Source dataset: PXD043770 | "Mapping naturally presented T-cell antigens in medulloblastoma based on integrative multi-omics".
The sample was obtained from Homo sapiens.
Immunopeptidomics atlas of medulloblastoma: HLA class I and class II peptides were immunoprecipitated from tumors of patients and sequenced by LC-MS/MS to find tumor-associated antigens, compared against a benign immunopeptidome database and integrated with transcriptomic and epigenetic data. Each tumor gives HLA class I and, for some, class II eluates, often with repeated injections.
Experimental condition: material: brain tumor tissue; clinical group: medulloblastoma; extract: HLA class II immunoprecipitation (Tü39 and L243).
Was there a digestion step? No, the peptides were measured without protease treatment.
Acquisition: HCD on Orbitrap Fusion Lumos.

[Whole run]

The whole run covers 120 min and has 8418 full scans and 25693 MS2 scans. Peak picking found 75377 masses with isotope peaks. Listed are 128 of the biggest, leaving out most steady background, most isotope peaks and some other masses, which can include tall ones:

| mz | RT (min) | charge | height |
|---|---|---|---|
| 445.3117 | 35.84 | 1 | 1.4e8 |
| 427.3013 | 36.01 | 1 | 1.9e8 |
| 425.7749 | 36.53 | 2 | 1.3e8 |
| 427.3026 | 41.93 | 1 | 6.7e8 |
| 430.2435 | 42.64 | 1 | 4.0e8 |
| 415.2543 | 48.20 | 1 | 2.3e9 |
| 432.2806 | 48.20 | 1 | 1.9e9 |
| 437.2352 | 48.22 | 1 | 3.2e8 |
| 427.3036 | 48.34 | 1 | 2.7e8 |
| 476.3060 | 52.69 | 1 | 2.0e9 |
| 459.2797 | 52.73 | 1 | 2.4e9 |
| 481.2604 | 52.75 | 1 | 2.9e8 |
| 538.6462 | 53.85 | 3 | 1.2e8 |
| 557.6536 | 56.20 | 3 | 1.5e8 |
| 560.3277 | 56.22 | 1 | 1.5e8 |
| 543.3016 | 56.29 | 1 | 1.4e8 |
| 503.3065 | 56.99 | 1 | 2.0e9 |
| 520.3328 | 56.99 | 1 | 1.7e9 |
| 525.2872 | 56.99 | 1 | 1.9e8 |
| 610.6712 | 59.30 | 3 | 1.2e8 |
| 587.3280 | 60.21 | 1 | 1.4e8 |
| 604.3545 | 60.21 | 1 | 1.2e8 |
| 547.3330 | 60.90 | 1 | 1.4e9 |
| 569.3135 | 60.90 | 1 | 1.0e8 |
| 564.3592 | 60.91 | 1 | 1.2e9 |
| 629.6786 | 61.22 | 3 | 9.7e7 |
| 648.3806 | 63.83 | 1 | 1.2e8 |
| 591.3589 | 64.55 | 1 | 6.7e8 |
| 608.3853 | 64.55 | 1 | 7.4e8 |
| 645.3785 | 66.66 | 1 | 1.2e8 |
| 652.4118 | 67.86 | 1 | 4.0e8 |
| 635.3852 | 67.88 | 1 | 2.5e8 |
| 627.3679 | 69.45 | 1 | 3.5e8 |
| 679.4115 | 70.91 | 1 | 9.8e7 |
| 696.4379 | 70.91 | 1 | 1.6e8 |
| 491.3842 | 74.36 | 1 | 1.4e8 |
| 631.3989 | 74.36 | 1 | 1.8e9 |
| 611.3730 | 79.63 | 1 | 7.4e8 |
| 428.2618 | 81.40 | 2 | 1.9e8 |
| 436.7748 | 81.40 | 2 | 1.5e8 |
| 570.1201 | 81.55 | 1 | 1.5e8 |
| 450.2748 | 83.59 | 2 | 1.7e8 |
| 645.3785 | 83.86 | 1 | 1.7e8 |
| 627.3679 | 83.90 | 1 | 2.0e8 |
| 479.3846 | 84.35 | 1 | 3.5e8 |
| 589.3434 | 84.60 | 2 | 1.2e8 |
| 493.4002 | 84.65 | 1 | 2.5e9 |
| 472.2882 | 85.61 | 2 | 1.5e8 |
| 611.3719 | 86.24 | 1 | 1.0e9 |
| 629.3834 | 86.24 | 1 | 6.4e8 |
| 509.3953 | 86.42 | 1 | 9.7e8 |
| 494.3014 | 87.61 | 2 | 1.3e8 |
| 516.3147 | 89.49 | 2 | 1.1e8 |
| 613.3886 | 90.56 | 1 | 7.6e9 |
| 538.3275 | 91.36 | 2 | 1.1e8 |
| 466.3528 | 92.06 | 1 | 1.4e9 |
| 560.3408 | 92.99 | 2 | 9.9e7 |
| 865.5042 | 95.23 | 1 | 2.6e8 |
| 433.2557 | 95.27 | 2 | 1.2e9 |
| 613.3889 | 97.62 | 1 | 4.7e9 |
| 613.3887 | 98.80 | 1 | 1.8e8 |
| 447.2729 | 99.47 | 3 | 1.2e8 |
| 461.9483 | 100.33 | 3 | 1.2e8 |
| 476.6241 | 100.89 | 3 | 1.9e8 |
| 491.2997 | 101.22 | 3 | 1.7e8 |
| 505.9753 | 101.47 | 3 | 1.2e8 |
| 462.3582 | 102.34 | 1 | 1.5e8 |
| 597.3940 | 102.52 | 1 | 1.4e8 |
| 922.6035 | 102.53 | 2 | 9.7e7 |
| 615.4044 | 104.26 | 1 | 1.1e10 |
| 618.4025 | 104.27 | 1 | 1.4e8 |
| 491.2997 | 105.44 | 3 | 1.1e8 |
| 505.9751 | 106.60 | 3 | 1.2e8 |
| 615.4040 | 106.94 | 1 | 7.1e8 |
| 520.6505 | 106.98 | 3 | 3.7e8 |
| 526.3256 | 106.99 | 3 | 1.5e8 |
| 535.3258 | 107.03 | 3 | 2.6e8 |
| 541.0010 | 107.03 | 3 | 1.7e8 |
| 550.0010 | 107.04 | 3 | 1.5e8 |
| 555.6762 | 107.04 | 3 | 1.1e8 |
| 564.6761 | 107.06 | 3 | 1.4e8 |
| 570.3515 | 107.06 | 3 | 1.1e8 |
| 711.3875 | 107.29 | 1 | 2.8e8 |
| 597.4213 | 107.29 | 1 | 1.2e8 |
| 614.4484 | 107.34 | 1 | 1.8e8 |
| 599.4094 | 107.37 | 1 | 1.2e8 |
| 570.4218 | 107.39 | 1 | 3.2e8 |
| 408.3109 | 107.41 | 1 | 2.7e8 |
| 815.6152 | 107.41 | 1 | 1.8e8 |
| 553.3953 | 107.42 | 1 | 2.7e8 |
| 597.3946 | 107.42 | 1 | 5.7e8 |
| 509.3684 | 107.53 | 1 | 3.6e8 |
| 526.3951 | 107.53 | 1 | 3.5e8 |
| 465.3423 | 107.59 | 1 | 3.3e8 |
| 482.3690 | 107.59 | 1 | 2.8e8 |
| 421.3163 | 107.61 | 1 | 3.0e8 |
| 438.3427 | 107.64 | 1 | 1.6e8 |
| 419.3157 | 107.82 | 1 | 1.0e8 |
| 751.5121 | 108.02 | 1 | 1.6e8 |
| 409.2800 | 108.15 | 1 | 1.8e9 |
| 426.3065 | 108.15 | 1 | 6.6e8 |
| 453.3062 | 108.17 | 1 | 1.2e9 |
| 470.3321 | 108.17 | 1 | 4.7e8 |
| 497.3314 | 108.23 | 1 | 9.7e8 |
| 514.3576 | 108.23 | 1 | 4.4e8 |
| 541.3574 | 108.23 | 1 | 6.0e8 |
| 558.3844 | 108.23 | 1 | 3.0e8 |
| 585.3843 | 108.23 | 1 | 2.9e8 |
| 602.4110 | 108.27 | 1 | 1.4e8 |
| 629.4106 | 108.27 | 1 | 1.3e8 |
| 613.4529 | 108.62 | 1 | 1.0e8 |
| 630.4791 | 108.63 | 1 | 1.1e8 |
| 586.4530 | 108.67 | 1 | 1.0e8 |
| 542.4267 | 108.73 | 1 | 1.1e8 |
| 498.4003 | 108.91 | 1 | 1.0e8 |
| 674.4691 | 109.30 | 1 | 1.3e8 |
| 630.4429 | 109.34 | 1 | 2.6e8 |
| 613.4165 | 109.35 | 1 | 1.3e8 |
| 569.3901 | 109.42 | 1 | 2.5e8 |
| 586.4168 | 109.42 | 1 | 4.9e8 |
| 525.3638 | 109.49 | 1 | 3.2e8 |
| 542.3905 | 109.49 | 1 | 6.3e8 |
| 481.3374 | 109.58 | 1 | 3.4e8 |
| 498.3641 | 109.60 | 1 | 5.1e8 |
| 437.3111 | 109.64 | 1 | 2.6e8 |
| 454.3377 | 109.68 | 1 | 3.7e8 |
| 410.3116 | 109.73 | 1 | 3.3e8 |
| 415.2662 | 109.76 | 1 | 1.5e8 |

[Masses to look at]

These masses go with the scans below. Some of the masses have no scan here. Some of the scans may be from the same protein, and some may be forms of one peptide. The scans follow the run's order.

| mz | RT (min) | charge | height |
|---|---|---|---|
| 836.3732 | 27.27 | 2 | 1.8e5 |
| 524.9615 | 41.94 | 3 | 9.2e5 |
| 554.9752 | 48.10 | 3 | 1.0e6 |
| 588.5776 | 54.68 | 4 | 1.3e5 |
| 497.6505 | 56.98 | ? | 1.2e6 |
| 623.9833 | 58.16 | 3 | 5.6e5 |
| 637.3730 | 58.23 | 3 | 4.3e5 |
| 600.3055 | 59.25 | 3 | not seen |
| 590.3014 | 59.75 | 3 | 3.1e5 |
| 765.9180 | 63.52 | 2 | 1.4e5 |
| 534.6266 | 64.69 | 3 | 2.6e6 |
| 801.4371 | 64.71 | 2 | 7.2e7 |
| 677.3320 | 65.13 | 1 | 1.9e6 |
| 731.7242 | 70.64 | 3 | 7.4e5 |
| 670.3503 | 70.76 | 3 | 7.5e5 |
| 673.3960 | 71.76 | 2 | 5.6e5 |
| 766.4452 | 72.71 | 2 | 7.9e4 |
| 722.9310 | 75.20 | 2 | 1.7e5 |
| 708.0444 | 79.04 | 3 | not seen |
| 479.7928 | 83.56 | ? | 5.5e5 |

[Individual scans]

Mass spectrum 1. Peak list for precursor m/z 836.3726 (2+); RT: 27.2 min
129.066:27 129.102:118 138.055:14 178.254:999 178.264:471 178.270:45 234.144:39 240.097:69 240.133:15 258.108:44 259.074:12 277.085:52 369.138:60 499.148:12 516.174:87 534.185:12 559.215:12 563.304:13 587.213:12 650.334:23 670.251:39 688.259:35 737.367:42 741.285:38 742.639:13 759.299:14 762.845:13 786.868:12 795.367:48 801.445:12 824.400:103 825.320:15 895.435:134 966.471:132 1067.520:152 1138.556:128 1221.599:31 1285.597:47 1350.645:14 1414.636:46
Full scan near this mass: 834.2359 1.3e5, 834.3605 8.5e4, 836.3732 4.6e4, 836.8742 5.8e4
Assigned peaks: 234.144 (y(2) +KS), 563.304 (y(5) +SLE), 650.334 (y(6) +S), 737.367 (y(7) +S), 824.400 (y(8) +S), 895.435 (y(9) +A), 966.471 (y(10) +A), 1067.520 (y(11) +T), 1138.556 (y(12) +A), 1285.597 (y(13) +M[+15.9949]), 1414.636 (y(14) +E), 258.108 (b(2) +EQ), 534.185 (b(4) +EM[+15.9949]), 1221.599 (y(13)-CH4SO), 1350.645 (y(14)-CH4SO), 762.845 (y(15)-H2O^2), 240.097 (b(2)-H2O), 369.138 (b(3)-H2O), 516.174 (b(4)-H2O), 587.213 (b(5)-H2O), 688.259 (b(6)-H2O), 759.299 (b(7)-H2O)
Sequences that fit:
1) EQEM[+15.9949]ATAASSSSLEKS, 0.99
Protein: Actin, cytoplasmic 2 (ACTG1, P63261) (or a close relative)

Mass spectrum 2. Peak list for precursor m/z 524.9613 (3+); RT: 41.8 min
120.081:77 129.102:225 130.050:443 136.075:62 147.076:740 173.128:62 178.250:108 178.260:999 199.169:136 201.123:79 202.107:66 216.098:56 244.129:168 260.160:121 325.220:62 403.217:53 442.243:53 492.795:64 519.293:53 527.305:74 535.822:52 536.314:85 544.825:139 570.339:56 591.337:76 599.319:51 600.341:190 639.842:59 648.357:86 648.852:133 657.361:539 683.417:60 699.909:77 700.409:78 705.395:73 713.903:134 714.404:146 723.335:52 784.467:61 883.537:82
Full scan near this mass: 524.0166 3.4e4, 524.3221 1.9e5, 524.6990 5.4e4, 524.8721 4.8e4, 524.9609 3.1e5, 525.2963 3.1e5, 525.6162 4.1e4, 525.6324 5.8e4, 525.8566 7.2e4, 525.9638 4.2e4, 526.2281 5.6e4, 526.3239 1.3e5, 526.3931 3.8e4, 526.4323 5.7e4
Assigned peaks: 147.076 (y(1) +Q), 260.160 (y(2) +L), 442.243 (b(4)), 570.339 (b(5) +K), 683.417 (b(6) +L), 784.467 (b(7) +T), 883.537 (b(8) +V), 492.795 (b(9)^2 +T), 536.314 (b(10)^2 +S), 600.341 (b(11)^2 +Q), 657.361 (b(12)^2 +N), 713.903 (b(13)^2 +L), 130.050 (y(1)-NH3), 527.305 (b(10)-H2O^2), 591.337 (b(11)-H2O^2), 648.357 (b(12)-H2O^2), 648.852 (b(12)-NH3^2), 705.395 (b(13)-NH3^2), 173.128 (internal-TV-CO), 201.123 (internal-TV), 216.098 (internal-SQ), 244.129 (internal-DK), 714.404 (b(13)^2 M+1)
Sequences that fit:
1) GRLDKLTVTSQNLQ, 0.99
Protein: HLA class II histocompatibility antigen gamma chain (CD74, P04233)

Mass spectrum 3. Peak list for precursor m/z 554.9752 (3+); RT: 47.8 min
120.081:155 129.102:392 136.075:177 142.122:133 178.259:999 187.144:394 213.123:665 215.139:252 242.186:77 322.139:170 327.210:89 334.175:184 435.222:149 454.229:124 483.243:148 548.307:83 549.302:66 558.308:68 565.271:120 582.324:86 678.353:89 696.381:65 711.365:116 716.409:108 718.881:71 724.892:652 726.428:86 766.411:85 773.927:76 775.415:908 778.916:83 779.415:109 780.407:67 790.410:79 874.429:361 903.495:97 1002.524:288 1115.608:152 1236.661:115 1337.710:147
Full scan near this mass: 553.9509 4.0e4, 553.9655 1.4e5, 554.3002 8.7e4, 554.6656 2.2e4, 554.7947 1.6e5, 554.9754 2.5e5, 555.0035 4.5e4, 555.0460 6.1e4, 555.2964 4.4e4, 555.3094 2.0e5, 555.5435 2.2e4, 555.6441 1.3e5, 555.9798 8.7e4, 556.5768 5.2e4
Assigned peaks: 213.123 (y(2) +PP), 454.229 (y(5) +PGS), 582.324 (y(6) +K), 711.365 (y(7) +E), 874.429 (y(8) +Y), 1002.524 (y(9) +K), 1115.608 (y(10) +I), 558.308 (y(10)^2), 696.381 (y(12)^2 +YI), 724.892 (y(13)^2 +G), 775.415 (y(14)^2 +T), 215.139 (b(2) +IT), 435.222 (b(4) +GY), 548.307 (b(5) +I), 766.411 (y(14)-H2O^2), 187.144 (a(2)), 549.302 (parent-NH3^3), 242.186 (internal-IK), 322.139 (internal-TGY), 334.175 (internal-GYI), 136.075 (imm(Y))
Sequences that fit:
1) ITGYIIKYEKPGSPP, 0.99
Protein: Fibronectin (FN1, P02751)

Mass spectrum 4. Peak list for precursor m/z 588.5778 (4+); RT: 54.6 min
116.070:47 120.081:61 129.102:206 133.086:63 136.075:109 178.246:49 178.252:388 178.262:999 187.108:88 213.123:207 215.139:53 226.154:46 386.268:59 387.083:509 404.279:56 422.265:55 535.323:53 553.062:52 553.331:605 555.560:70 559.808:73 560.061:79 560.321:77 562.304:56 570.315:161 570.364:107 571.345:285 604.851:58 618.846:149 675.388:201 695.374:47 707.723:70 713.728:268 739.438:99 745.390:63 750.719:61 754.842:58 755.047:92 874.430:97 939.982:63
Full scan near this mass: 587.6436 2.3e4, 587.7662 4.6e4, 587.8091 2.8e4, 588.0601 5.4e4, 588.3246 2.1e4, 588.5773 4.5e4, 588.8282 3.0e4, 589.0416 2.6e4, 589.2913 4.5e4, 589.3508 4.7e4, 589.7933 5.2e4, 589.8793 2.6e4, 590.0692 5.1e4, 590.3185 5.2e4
Assigned peaks: 116.070 (y(1) +P), 213.123 (y(2) +P), 874.430 (y(8)), 562.304 (b(10)^2), 618.846 (b(11)^2 +I), 675.388 (b(12)^2 +I), 739.438 (b(13)^2 +K), 713.728 (b(19)^3), 136.075 (imm(Y))
Sequences that fit:
1) [-17.0265]-QPPRARITGYIIKYEKPGSPP, 0.90
Protein: Fibronectin (FN1, P02751)

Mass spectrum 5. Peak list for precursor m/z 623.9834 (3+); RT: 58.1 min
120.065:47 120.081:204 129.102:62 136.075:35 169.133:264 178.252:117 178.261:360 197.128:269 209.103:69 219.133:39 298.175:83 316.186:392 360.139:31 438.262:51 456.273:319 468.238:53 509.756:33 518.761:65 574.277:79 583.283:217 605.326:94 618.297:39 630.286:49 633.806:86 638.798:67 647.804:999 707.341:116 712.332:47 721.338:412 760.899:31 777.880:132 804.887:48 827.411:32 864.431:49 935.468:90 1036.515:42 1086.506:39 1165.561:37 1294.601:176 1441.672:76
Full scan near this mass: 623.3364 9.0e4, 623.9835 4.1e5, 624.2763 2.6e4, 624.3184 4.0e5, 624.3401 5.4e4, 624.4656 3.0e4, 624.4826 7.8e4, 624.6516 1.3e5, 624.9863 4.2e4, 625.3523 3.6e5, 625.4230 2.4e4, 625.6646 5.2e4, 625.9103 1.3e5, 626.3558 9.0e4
Assigned peaks: 120.065 (y(1) +T), 219.133 (y(2) +V), 316.186 (y(3) +P), 209.103 (b(2) +AH), 864.431 (b(8)), 935.468 (b(9) +A), 468.238 (b(9)^2), 1036.515 (b(10) +T), 518.761 (b(10)^2), 1165.561 (b(11) +E), 583.283 (b(11)^2), 1294.601 (b(12) +E), 647.804 (b(12)^2), 1441.672 (b(13) +F), 721.338 (b(13)^2), 777.880 (b(14)^2 +L), 298.175 (y(3)-H2O), 509.756 (b(10)-H2O^2), 574.277 (b(11)-H2O^2), 638.798 (b(12)-H2O^2), 712.332 (b(13)-H2O^2), 169.133 (internal-PV-CO), 197.128 (internal-PV), 360.139 (internal-TEE), 120.081 (imm(F))
Sequences that fit:
1) AHGERAELATEEFLPVT, 0.99
Protein: 26S proteasome non-ATPase regulatory subunit 2 (PSMD2, Q13200)

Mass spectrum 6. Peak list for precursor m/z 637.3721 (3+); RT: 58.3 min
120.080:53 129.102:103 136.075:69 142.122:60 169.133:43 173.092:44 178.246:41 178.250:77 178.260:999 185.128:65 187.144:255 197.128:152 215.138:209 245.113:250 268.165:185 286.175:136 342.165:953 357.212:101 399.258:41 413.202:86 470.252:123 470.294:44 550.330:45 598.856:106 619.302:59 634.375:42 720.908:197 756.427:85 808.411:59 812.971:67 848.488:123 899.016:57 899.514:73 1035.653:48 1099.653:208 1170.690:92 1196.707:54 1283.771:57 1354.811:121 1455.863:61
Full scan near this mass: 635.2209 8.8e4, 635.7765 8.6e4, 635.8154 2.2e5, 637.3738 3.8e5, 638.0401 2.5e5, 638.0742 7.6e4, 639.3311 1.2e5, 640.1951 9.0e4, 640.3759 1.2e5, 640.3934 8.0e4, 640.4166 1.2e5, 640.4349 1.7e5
Assigned peaks: 245.113 (y(2) +PE), 342.165 (y(3) +P), 413.202 (y(4) +A), 720.908 (y(13)^2), 756.427 (y(14)^2 +A), 812.971 (y(15)^2 +L), 848.488 (y(16)^2 +A), 899.016 (y(17)^2 +T), 215.138 (b(2) +IT), 286.175 (b(3) +A), 399.258 (b(4) +L), 470.294 (b(5) +A), 197.128 (b(2)-H2O), 268.165 (b(3)-H2O), 187.144 (a(2)), 173.092 (internal-TA), 185.128 (internal-AL), 357.212 (internal-TALA), 899.514 (y(17)^2 M+1)
Sequences that fit:
1) ITALAPSTM[+15.9949]KIKIIAPPE, 0.90
Protein: Actin, cytoplasmic 2 (ACTG1, P63261) (or a close relative)

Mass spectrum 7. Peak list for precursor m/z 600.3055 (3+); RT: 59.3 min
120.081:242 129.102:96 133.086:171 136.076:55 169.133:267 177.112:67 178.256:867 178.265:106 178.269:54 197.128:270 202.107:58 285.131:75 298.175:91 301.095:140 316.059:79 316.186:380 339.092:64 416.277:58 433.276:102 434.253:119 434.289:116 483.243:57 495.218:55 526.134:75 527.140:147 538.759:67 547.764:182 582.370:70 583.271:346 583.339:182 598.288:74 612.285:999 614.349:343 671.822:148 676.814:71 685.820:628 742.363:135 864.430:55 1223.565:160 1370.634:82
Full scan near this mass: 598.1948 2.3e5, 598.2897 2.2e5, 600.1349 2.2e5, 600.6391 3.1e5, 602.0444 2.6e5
Against scan 5, this peptide measures about 71.03 Da lighter. Shared peaks include that scan's y(3). Shifted by that mass, divided by the ion's charge: scan 5's b(9) to 864.430 (b(8) here), b(10)^2 to 483.243 (b(9)^2 here), b(11)^2 to 547.764 (b(10)^2 here), b(12) to 1223.565 (b(11) here), b(12)^2 to 612.285 (b(11)^2 here).
Assigned peaks: 316.186 (y(3) +PVT), 864.430 (b(8)), 483.243 (b(9)^2 +T), 547.764 (b(10)^2 +E), 1223.565 (b(11) +E), 612.285 (b(11)^2), 1370.634 (b(12) +F), 685.820 (b(12)^2), 742.363 (b(13)^2 +L), 298.175 (y(3)-H2O), 538.759 (b(10)-H2O^2), 676.814 (b(12)-H2O^2), 169.133 (internal-PV-CO), 197.128 (internal-PV), 120.081 (imm(F))
Sequences that fit:
1) HGERAELATEEFLPVT, 0.90
Protein: 26S proteasome non-ATPase regulatory subunit 2 (PSMD2, Q13200)

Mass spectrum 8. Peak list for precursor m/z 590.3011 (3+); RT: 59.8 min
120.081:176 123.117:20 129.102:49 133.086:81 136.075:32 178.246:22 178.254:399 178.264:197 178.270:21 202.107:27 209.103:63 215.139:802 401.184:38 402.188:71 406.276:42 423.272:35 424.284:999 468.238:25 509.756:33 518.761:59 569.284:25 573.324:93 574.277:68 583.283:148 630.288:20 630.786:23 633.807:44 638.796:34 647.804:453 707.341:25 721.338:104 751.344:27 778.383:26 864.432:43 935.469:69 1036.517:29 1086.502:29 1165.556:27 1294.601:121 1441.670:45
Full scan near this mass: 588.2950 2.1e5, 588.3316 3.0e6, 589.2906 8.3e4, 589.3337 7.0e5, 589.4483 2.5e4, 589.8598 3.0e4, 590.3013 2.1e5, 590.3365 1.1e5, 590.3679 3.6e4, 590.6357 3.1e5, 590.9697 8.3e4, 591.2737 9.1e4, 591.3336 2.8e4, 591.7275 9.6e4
Compared with scan 5, this peptide measures about 101.05 Da lighter. Shared peaks include that scan's b(10), b(10)^2, b(11), b(11)^2, b(12), b(12)^2, b(13) and b(13)^2. Shifted by that mass: scan 5's y(3) to 215.139 (y(2) here).
Assigned peaks: 215.139 (y(2) +PV), 209.103 (b(2) +AH), 751.344 (b(7)), 864.432 (b(8) +L), 935.469 (b(9) +A), 468.238 (b(9)^2), 1036.517 (b(10) +T), 518.761 (b(10)^2), 1165.556 (b(11) +E), 583.283 (b(11)^2), 1294.601 (b(12) +E), 647.804 (b(12)^2), 1441.670 (b(13) +F), 721.338 (b(13)^2), 509.756 (b(10)-H2O^2), 574.277 (b(11)-H2O^2), 638.796 (b(12)-H2O^2), 120.081 (imm(F))
Sequences that fit:
1) AHGERAELATEEFLPV, 0.99
Protein: 26S proteasome non-ATPase regulatory subunit 2 (PSMD2, Q13200)

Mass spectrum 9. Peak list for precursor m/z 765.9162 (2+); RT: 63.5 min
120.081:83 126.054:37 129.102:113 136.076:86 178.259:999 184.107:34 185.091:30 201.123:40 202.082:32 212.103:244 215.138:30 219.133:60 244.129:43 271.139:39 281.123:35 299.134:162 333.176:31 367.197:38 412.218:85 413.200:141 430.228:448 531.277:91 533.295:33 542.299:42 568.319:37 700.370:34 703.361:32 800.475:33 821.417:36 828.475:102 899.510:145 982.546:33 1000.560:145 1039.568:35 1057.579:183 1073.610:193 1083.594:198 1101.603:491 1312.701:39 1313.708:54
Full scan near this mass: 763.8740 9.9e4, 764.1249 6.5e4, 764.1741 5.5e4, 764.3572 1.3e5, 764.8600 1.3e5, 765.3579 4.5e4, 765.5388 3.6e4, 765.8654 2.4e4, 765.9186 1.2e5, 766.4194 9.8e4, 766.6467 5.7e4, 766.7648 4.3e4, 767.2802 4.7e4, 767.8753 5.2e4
Assigned peaks: 219.133 (y(2) +SL), 333.176 (y(3) +N), 430.228 (y(4) +P), 531.277 (y(5) +T), 703.361 (y(7) +AT), 185.091 (b(2) +PS), 299.134 (b(3) +N), 412.218 (b(4) +L), 568.319 (b(5) +R), 828.475 (b(7) +FL), 899.510 (b(8) +A), 1000.560 (b(9) +T), 1101.603 (b(10) +T), 1312.701 (b(12) +PN), 700.370 (b(13)^2 +S), 201.123 (y(2)-H2O), 413.200 (y(4)-NH3), 281.123 (b(3)-H2O), 982.546 (b(9)-H2O), 1083.594 (b(10)-H2O), 542.299 (b(10)-H2O^2), 271.139 (a(3)), 800.475 (a(7)), 1073.610 (a(10)), 184.107 (internal-PN-CO), 202.082 (internal-SN), 212.103 (internal-PN), 120.081 (imm(F)), 1313.708 (b(12) M+1)
Sequences that fit:
1) PSNLRFLATTPNSL, 0.99
Protein: Fibronectin (FN1, P02751)

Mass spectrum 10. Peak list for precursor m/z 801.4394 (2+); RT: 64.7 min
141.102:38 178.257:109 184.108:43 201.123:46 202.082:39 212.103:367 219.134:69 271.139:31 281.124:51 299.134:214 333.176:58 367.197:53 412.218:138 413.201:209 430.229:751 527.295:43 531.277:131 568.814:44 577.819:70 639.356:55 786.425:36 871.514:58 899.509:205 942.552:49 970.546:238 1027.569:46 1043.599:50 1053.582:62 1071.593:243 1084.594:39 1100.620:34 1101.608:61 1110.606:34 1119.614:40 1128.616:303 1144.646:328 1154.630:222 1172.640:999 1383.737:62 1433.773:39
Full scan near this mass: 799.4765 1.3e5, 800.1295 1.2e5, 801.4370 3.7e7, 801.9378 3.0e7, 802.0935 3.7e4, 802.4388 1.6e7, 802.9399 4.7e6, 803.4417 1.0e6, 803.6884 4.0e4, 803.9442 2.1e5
Against scan 9, the neutral mass is about 71.05 Da heavier. Shared peaks include that scan's y(2), y(3), y(4) and y(5). Moved by the same mass: scan 9's b(5) to 639.356 (b(6) here), b(7) to 899.509 (b(8) here), b(8) to 970.546 (b(9) here), b(9) to 1071.593 (b(10) here), b(10) to 1172.640 (b(11) here).
Assigned peaks: 219.134 (y(2) +SL), 333.176 (y(3) +N), 430.229 (y(4) +P), 531.277 (y(5) +T), 1119.614 (y(10)), 1433.773 (y(13) +SNL), 639.356 (b(6)), 786.425 (b(7) +F), 899.509 (b(8) +L), 970.546 (b(9) +A), 1071.593 (b(10) +T), 1172.640 (b(11) +T), 1383.737 (b(13) +PN), 201.123 (y(2)-H2O), 412.218 (y(4)-H2O), 413.201 (y(4)-NH3), 1101.608 (y(10)-H2O), 1053.582 (b(10)-H2O), 527.295 (b(10)-H2O^2), 1154.630 (b(11)-H2O), 577.819 (b(11)-H2O^2), 141.102 (a(2)), 871.514 (a(8)), 942.552 (a(9)), 1043.599 (a(10)), 1144.646 (a(11)), 184.108 (internal-PN-CO), 202.082 (internal-SN), 212.103 (internal-PN), 281.124 (internal-PSN-H2O), 299.134 (internal-PSN)
Sequences that fit:
1) APSNLRFLATTPNSL, 0.99
Protein: Fibronectin (FN1, P02751)

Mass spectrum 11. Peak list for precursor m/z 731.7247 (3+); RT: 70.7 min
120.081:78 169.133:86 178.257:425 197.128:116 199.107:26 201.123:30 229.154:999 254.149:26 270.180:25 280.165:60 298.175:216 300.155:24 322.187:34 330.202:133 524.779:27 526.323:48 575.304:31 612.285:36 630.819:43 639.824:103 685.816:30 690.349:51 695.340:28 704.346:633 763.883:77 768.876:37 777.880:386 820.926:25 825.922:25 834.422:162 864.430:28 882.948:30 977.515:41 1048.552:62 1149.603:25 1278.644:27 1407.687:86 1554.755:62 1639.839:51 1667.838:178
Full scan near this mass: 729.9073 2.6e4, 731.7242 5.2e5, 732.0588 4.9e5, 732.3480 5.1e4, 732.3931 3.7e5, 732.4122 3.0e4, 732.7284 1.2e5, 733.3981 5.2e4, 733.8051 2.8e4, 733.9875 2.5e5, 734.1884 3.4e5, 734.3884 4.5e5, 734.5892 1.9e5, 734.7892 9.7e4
Assigned peaks: 229.154 (y(2) +PI), 330.202 (y(3) +T), 526.323 (y(5) +PV), 322.187 (b(3) +LAH), 864.430 (b(8)), 977.515 (b(9) +L), 1048.552 (b(10) +A), 524.779 (b(10)^2), 1149.603 (b(11) +T), 575.304 (b(11)^2), 1278.644 (b(12) +E), 639.824 (b(12)^2), 1407.687 (b(13) +E), 704.346 (b(13)^2), 1554.755 (b(14) +F), 777.880 (b(14)^2), 1667.838 (b(15) +L), 834.422 (b(15)^2), 882.948 (b(16)^2 +P), 630.819 (b(12)-H2O^2), 695.340 (b(13)-H2O^2), 768.876 (b(14)-H2O^2), 1639.839 (a(15)), 169.133 (internal-PV-CO), 197.128 (internal-PV), 199.107 (internal-TP), 201.123 (internal-VT), 280.165 (internal-PVT-H2O), 298.175 (internal-PVT), 120.081 (imm(F))
Sequences that fit:
1) LAHGERAELATEEFLPVTPI, 0.99
Protein: 26S proteasome non-ATPase regulatory subunit 2 (PSMD2, Q13200)

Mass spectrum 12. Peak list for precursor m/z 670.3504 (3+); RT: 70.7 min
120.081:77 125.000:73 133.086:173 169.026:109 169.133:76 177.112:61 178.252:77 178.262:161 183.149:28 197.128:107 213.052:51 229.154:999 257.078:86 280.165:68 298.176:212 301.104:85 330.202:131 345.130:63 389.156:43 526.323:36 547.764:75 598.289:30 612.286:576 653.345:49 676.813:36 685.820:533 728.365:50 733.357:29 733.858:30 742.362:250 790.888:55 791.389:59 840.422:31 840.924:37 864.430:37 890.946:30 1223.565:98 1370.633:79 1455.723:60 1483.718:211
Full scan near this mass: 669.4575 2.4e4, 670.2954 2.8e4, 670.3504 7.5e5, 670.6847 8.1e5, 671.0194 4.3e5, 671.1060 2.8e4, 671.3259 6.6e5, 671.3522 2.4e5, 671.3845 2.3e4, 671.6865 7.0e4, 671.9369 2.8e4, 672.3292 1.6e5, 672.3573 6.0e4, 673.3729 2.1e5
Against scan 11, the neutral mass is about 184.12 Da lighter. Shared peaks include scan 11's y(2), y(3) and y(5). Moved by the same mass, divided by the ion's charge: that scan's b(10) to 864.430 (b(8) here), b(12)^2 to 547.764 (b(10)^2 here), b(13) to 1223.565 (b(11) here), b(13)^2 to 612.286 (b(11)^2 here), b(14) to 1370.633 (b(12) here).
Assigned peaks: 229.154 (y(2) +PI), 330.202 (y(3) +T), 526.323 (y(5) +PV), 864.430 (b(8)), 547.764 (b(10)^2 +TE), 1223.565 (b(11) +E), 612.286 (b(11)^2), 1370.633 (b(12) +F), 685.820 (b(12)^2), 1483.718 (b(13) +L), 742.362 (b(13)^2), 790.888 (b(14)^2 +P), 840.422 (b(15)^2 +V), 890.946 (b(16)^2 +T), 676.813 (b(12)-H2O^2), 733.357 (b(13)-H2O^2), 1455.723 (a(13)), 169.133 (internal-PV-CO), 197.128 (internal-PV), 280.165 (internal-PVT-H2O), 298.176 (internal-PVT), 120.081 (imm(F)), 733.858 (b(13)-H2O^2 M+1), 791.389 (b(14)^2 M+1), 840.924 (b(15)^2 M+1)
Sequences that fit:
1) HGERAELATEEFLPVTPI, 0.90
Protein: 26S proteasome non-ATPase regulatory subunit 2 (PSMD2, Q13200)

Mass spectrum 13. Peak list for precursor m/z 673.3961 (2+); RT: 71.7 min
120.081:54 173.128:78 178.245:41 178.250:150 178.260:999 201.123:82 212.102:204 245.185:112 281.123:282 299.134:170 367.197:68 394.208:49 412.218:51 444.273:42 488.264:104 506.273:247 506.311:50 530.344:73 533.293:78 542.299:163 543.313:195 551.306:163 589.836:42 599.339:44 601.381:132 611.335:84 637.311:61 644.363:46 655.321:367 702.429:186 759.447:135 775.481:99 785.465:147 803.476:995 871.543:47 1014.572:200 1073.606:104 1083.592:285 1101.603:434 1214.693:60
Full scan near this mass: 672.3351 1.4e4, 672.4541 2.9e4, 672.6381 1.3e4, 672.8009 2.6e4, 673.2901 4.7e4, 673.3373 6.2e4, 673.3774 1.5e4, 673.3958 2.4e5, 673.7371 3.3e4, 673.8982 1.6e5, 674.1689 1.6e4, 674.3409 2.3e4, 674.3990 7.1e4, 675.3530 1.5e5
Assigned peaks: 245.185 (y(2) +LL), 543.313 (y(5) +PNS), 644.363 (y(6) +T), 530.344 (b(4)), 601.381 (b(5) +A), 702.429 (b(6) +T), 803.476 (b(7) +T), 1014.572 (b(9) +PN), 1101.603 (b(10) +S), 551.306 (b(10)^2), 1214.693 (b(11) +L), 785.465 (b(7)-H2O), 1083.592 (b(10)-H2O), 542.299 (b(10)-H2O^2), 599.339 (b(11)-NH3^2), 775.481 (a(7)), 1073.606 (a(10)), 173.128 (internal-SL-CO), 201.123 (internal-SL), 212.102 (internal-PN), 281.123 (internal-PNS-H2O), 299.134 (internal-PNS), 412.218 (internal-PNSL), 120.081 (imm(F))
Sequences that fit:
1) LRFLATTPNSLL, 0.99
Protein: Fibronectin (FN1, P02751)

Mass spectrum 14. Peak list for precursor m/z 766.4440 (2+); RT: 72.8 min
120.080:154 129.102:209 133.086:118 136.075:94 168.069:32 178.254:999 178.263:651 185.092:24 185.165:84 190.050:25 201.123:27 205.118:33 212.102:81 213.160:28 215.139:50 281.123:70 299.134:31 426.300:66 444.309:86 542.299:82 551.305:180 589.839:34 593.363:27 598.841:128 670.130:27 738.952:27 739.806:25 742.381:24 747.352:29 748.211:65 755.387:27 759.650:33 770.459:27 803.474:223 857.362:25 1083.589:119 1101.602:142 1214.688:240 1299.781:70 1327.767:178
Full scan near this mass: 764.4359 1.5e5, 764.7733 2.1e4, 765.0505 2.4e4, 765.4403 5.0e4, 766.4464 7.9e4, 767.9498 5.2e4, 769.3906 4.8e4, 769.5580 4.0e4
Against scan 13, this peptide measures about 186.10 Da heavier. Recurring here: that scan's b(7), b(10), b(10)^2 and b(11).
Assigned peaks: 205.118 (y(2) +VS), 803.474 (b(7)), 1101.602 (b(10) +PNS), 551.305 (b(10)^2), 1214.688 (b(11) +L), 1327.767 (b(12) +L), 1083.589 (b(10)-H2O), 542.299 (b(10)-H2O^2), 598.841 (b(11)-H2O^2), 1299.781 (a(12)), 281.123 (internal-PNS-H2O), 299.134 (internal-PNS), 120.080 (imm(F))
Sequences that fit:
1) LRFLATTPNSLLVS, 0.90
Protein: Fibronectin (FN1, P02751)

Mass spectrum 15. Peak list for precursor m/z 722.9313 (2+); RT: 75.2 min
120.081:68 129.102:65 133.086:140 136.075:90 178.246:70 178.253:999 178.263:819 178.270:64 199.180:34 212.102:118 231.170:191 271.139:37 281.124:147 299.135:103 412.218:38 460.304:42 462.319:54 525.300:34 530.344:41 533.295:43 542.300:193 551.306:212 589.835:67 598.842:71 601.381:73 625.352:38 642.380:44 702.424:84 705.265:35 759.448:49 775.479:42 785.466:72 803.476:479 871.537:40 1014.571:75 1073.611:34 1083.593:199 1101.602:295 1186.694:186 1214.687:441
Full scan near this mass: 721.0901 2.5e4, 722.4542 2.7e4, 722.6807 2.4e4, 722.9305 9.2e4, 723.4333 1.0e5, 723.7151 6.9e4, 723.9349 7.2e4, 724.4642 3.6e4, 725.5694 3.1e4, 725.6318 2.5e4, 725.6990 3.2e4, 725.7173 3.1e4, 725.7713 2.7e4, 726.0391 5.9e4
Against scan 14, the neutral mass is about 87.03 Da lighter. Recurring here: that scan's b(7), b(10), b(10)^2 and b(11).
Assigned peaks: 231.170 (y(2) +LV), 642.380 (y(6)), 530.344 (b(4)), 601.381 (b(5) +A), 702.424 (b(6) +T), 803.476 (b(7) +T), 1014.571 (b(9) +PN), 1101.602 (b(10) +S), 551.306 (b(10)^2), 1214.687 (b(11) +L), 625.352 (y(6)-NH3), 785.466 (b(7)-H2O), 1083.593 (b(10)-H2O), 542.300 (b(10)-H2O^2), 598.842 (b(11)-H2O^2), 775.479 (a(7)), 1073.611 (a(10)), 1186.694 (a(11)), 212.102 (internal-PN), 281.124 (internal-PNS-H2O), 299.135 (internal-PNS), 412.218 (internal-PNSL), 525.300 (internal-PNSLL), 120.081 (imm(F))
Sequences that fit:
1) LRFLATTPNSLLV, 0.99
Protein: Fibronectin (FN1, P02751)

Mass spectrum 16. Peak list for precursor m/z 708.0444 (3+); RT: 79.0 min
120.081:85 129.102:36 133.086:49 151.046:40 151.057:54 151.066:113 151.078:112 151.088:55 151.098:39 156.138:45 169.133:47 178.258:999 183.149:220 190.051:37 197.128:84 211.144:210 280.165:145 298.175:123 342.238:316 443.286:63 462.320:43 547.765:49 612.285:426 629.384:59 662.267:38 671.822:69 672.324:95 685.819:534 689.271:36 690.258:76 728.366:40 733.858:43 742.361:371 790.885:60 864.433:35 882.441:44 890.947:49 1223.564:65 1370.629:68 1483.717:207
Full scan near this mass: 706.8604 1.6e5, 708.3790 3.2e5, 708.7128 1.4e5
Compared with scan 12, the neutral mass is about 113.08 Da heavier. Recurring here: that scan's b(11), b(11)^2, b(12), b(12)^2, b(13), b(13)^2, b(14)^2 and b(16)^2. Moved by the same mass: scan 12's y(2) to 342.238 (y(3) here), y(3) to 443.286 (y(4) here).
Assigned peaks: 342.238 (y(3) +PIL), 443.286 (y(4) +T), 864.433 (b(8)), 547.765 (b(10)^2 +TE), 1223.564 (b(11) +E), 612.285 (b(11)^2), 1370.629 (b(12) +F), 685.819 (b(12)^2), 1483.717 (b(13) +L), 742.361 (b(13)^2), 790.885 (b(14)^2 +P), 890.947 (b(16)^2 +VT), 882.441 (b(16)-NH3^2), 169.133 (internal-PV-CO), 183.149 (internal-LP-CO), 197.128 (internal-PV), 211.144 (internal-LP), 280.165 (internal-PVT-H2O), 298.175 (internal-PVT), 120.081 (imm(F))
Sequences that fit:
1) HGERAELATEEFLPVTPIL, 0.90
Protein: 26S proteasome non-ATPase regulatory subunit 2 (PSMD2, Q13200)

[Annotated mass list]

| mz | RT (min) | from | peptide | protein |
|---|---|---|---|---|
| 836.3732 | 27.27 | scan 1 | EQEM[+15.9949]ATAASSSSLEKS | ACTG1 (or a close relative) |
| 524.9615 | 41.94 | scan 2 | GRLDKLTVTSQNLQ | CD74 |
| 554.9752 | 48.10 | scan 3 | ITGYIIKYEKPGSPP | FN1 |
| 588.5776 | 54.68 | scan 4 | [-17.0265]-QPPRARITGYIIKYEKPGSPP | FN1 |
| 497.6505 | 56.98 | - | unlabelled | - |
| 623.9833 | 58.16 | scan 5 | AHGERAELATEEFLPVT | PSMD2 |
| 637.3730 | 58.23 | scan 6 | ITALAPSTM[+15.9949]KIKIIAPPE | ACTG1 (or a close relative) |
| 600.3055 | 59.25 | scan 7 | HGERAELATEEFLPVT | PSMD2 |
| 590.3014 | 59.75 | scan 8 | AHGERAELATEEFLPV | PSMD2 |
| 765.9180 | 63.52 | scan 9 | PSNLRFLATTPNSL | FN1 |
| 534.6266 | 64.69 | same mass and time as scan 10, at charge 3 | APSNLRFLATTPNSL | FN1 |
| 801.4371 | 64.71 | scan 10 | APSNLRFLATTPNSL | FN1 |
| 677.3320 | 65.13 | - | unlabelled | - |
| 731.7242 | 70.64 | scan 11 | LAHGERAELATEEFLPVTPI | PSMD2 |
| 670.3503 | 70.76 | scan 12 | HGERAELATEEFLPVTPI | PSMD2 |
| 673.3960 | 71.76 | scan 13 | LRFLATTPNSLL | FN1 |
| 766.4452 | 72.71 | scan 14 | LRFLATTPNSLLVS | FN1 |
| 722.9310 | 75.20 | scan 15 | LRFLATTPNSLLV | FN1 |
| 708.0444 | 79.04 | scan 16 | HGERAELATEEFLPVTPIL | PSMD2 |
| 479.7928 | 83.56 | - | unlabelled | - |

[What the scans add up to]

- Scans 1 and 6: 2 peptides of Actin, cytoplasmic 2 (ACTG1, P63261). These scans cover residues 224-239 and 317-334 of its 375 residues. Each could also come from a close relative.
- Scans 3, 4, 9, 10, 13, 14 and 15: 7 peptides of Fibronectin (FN1, P02751). These scans cover residues 1996-2013 and 2015-2035 of its 2477 residues.
- Scans 5, 7, 8, 11, 12 and 16: 6 peptides of 26S proteasome non-ATPase regulatory subunit 2 (PSMD2, Q13200). These scans cover residues 874-894 of its 908 residues.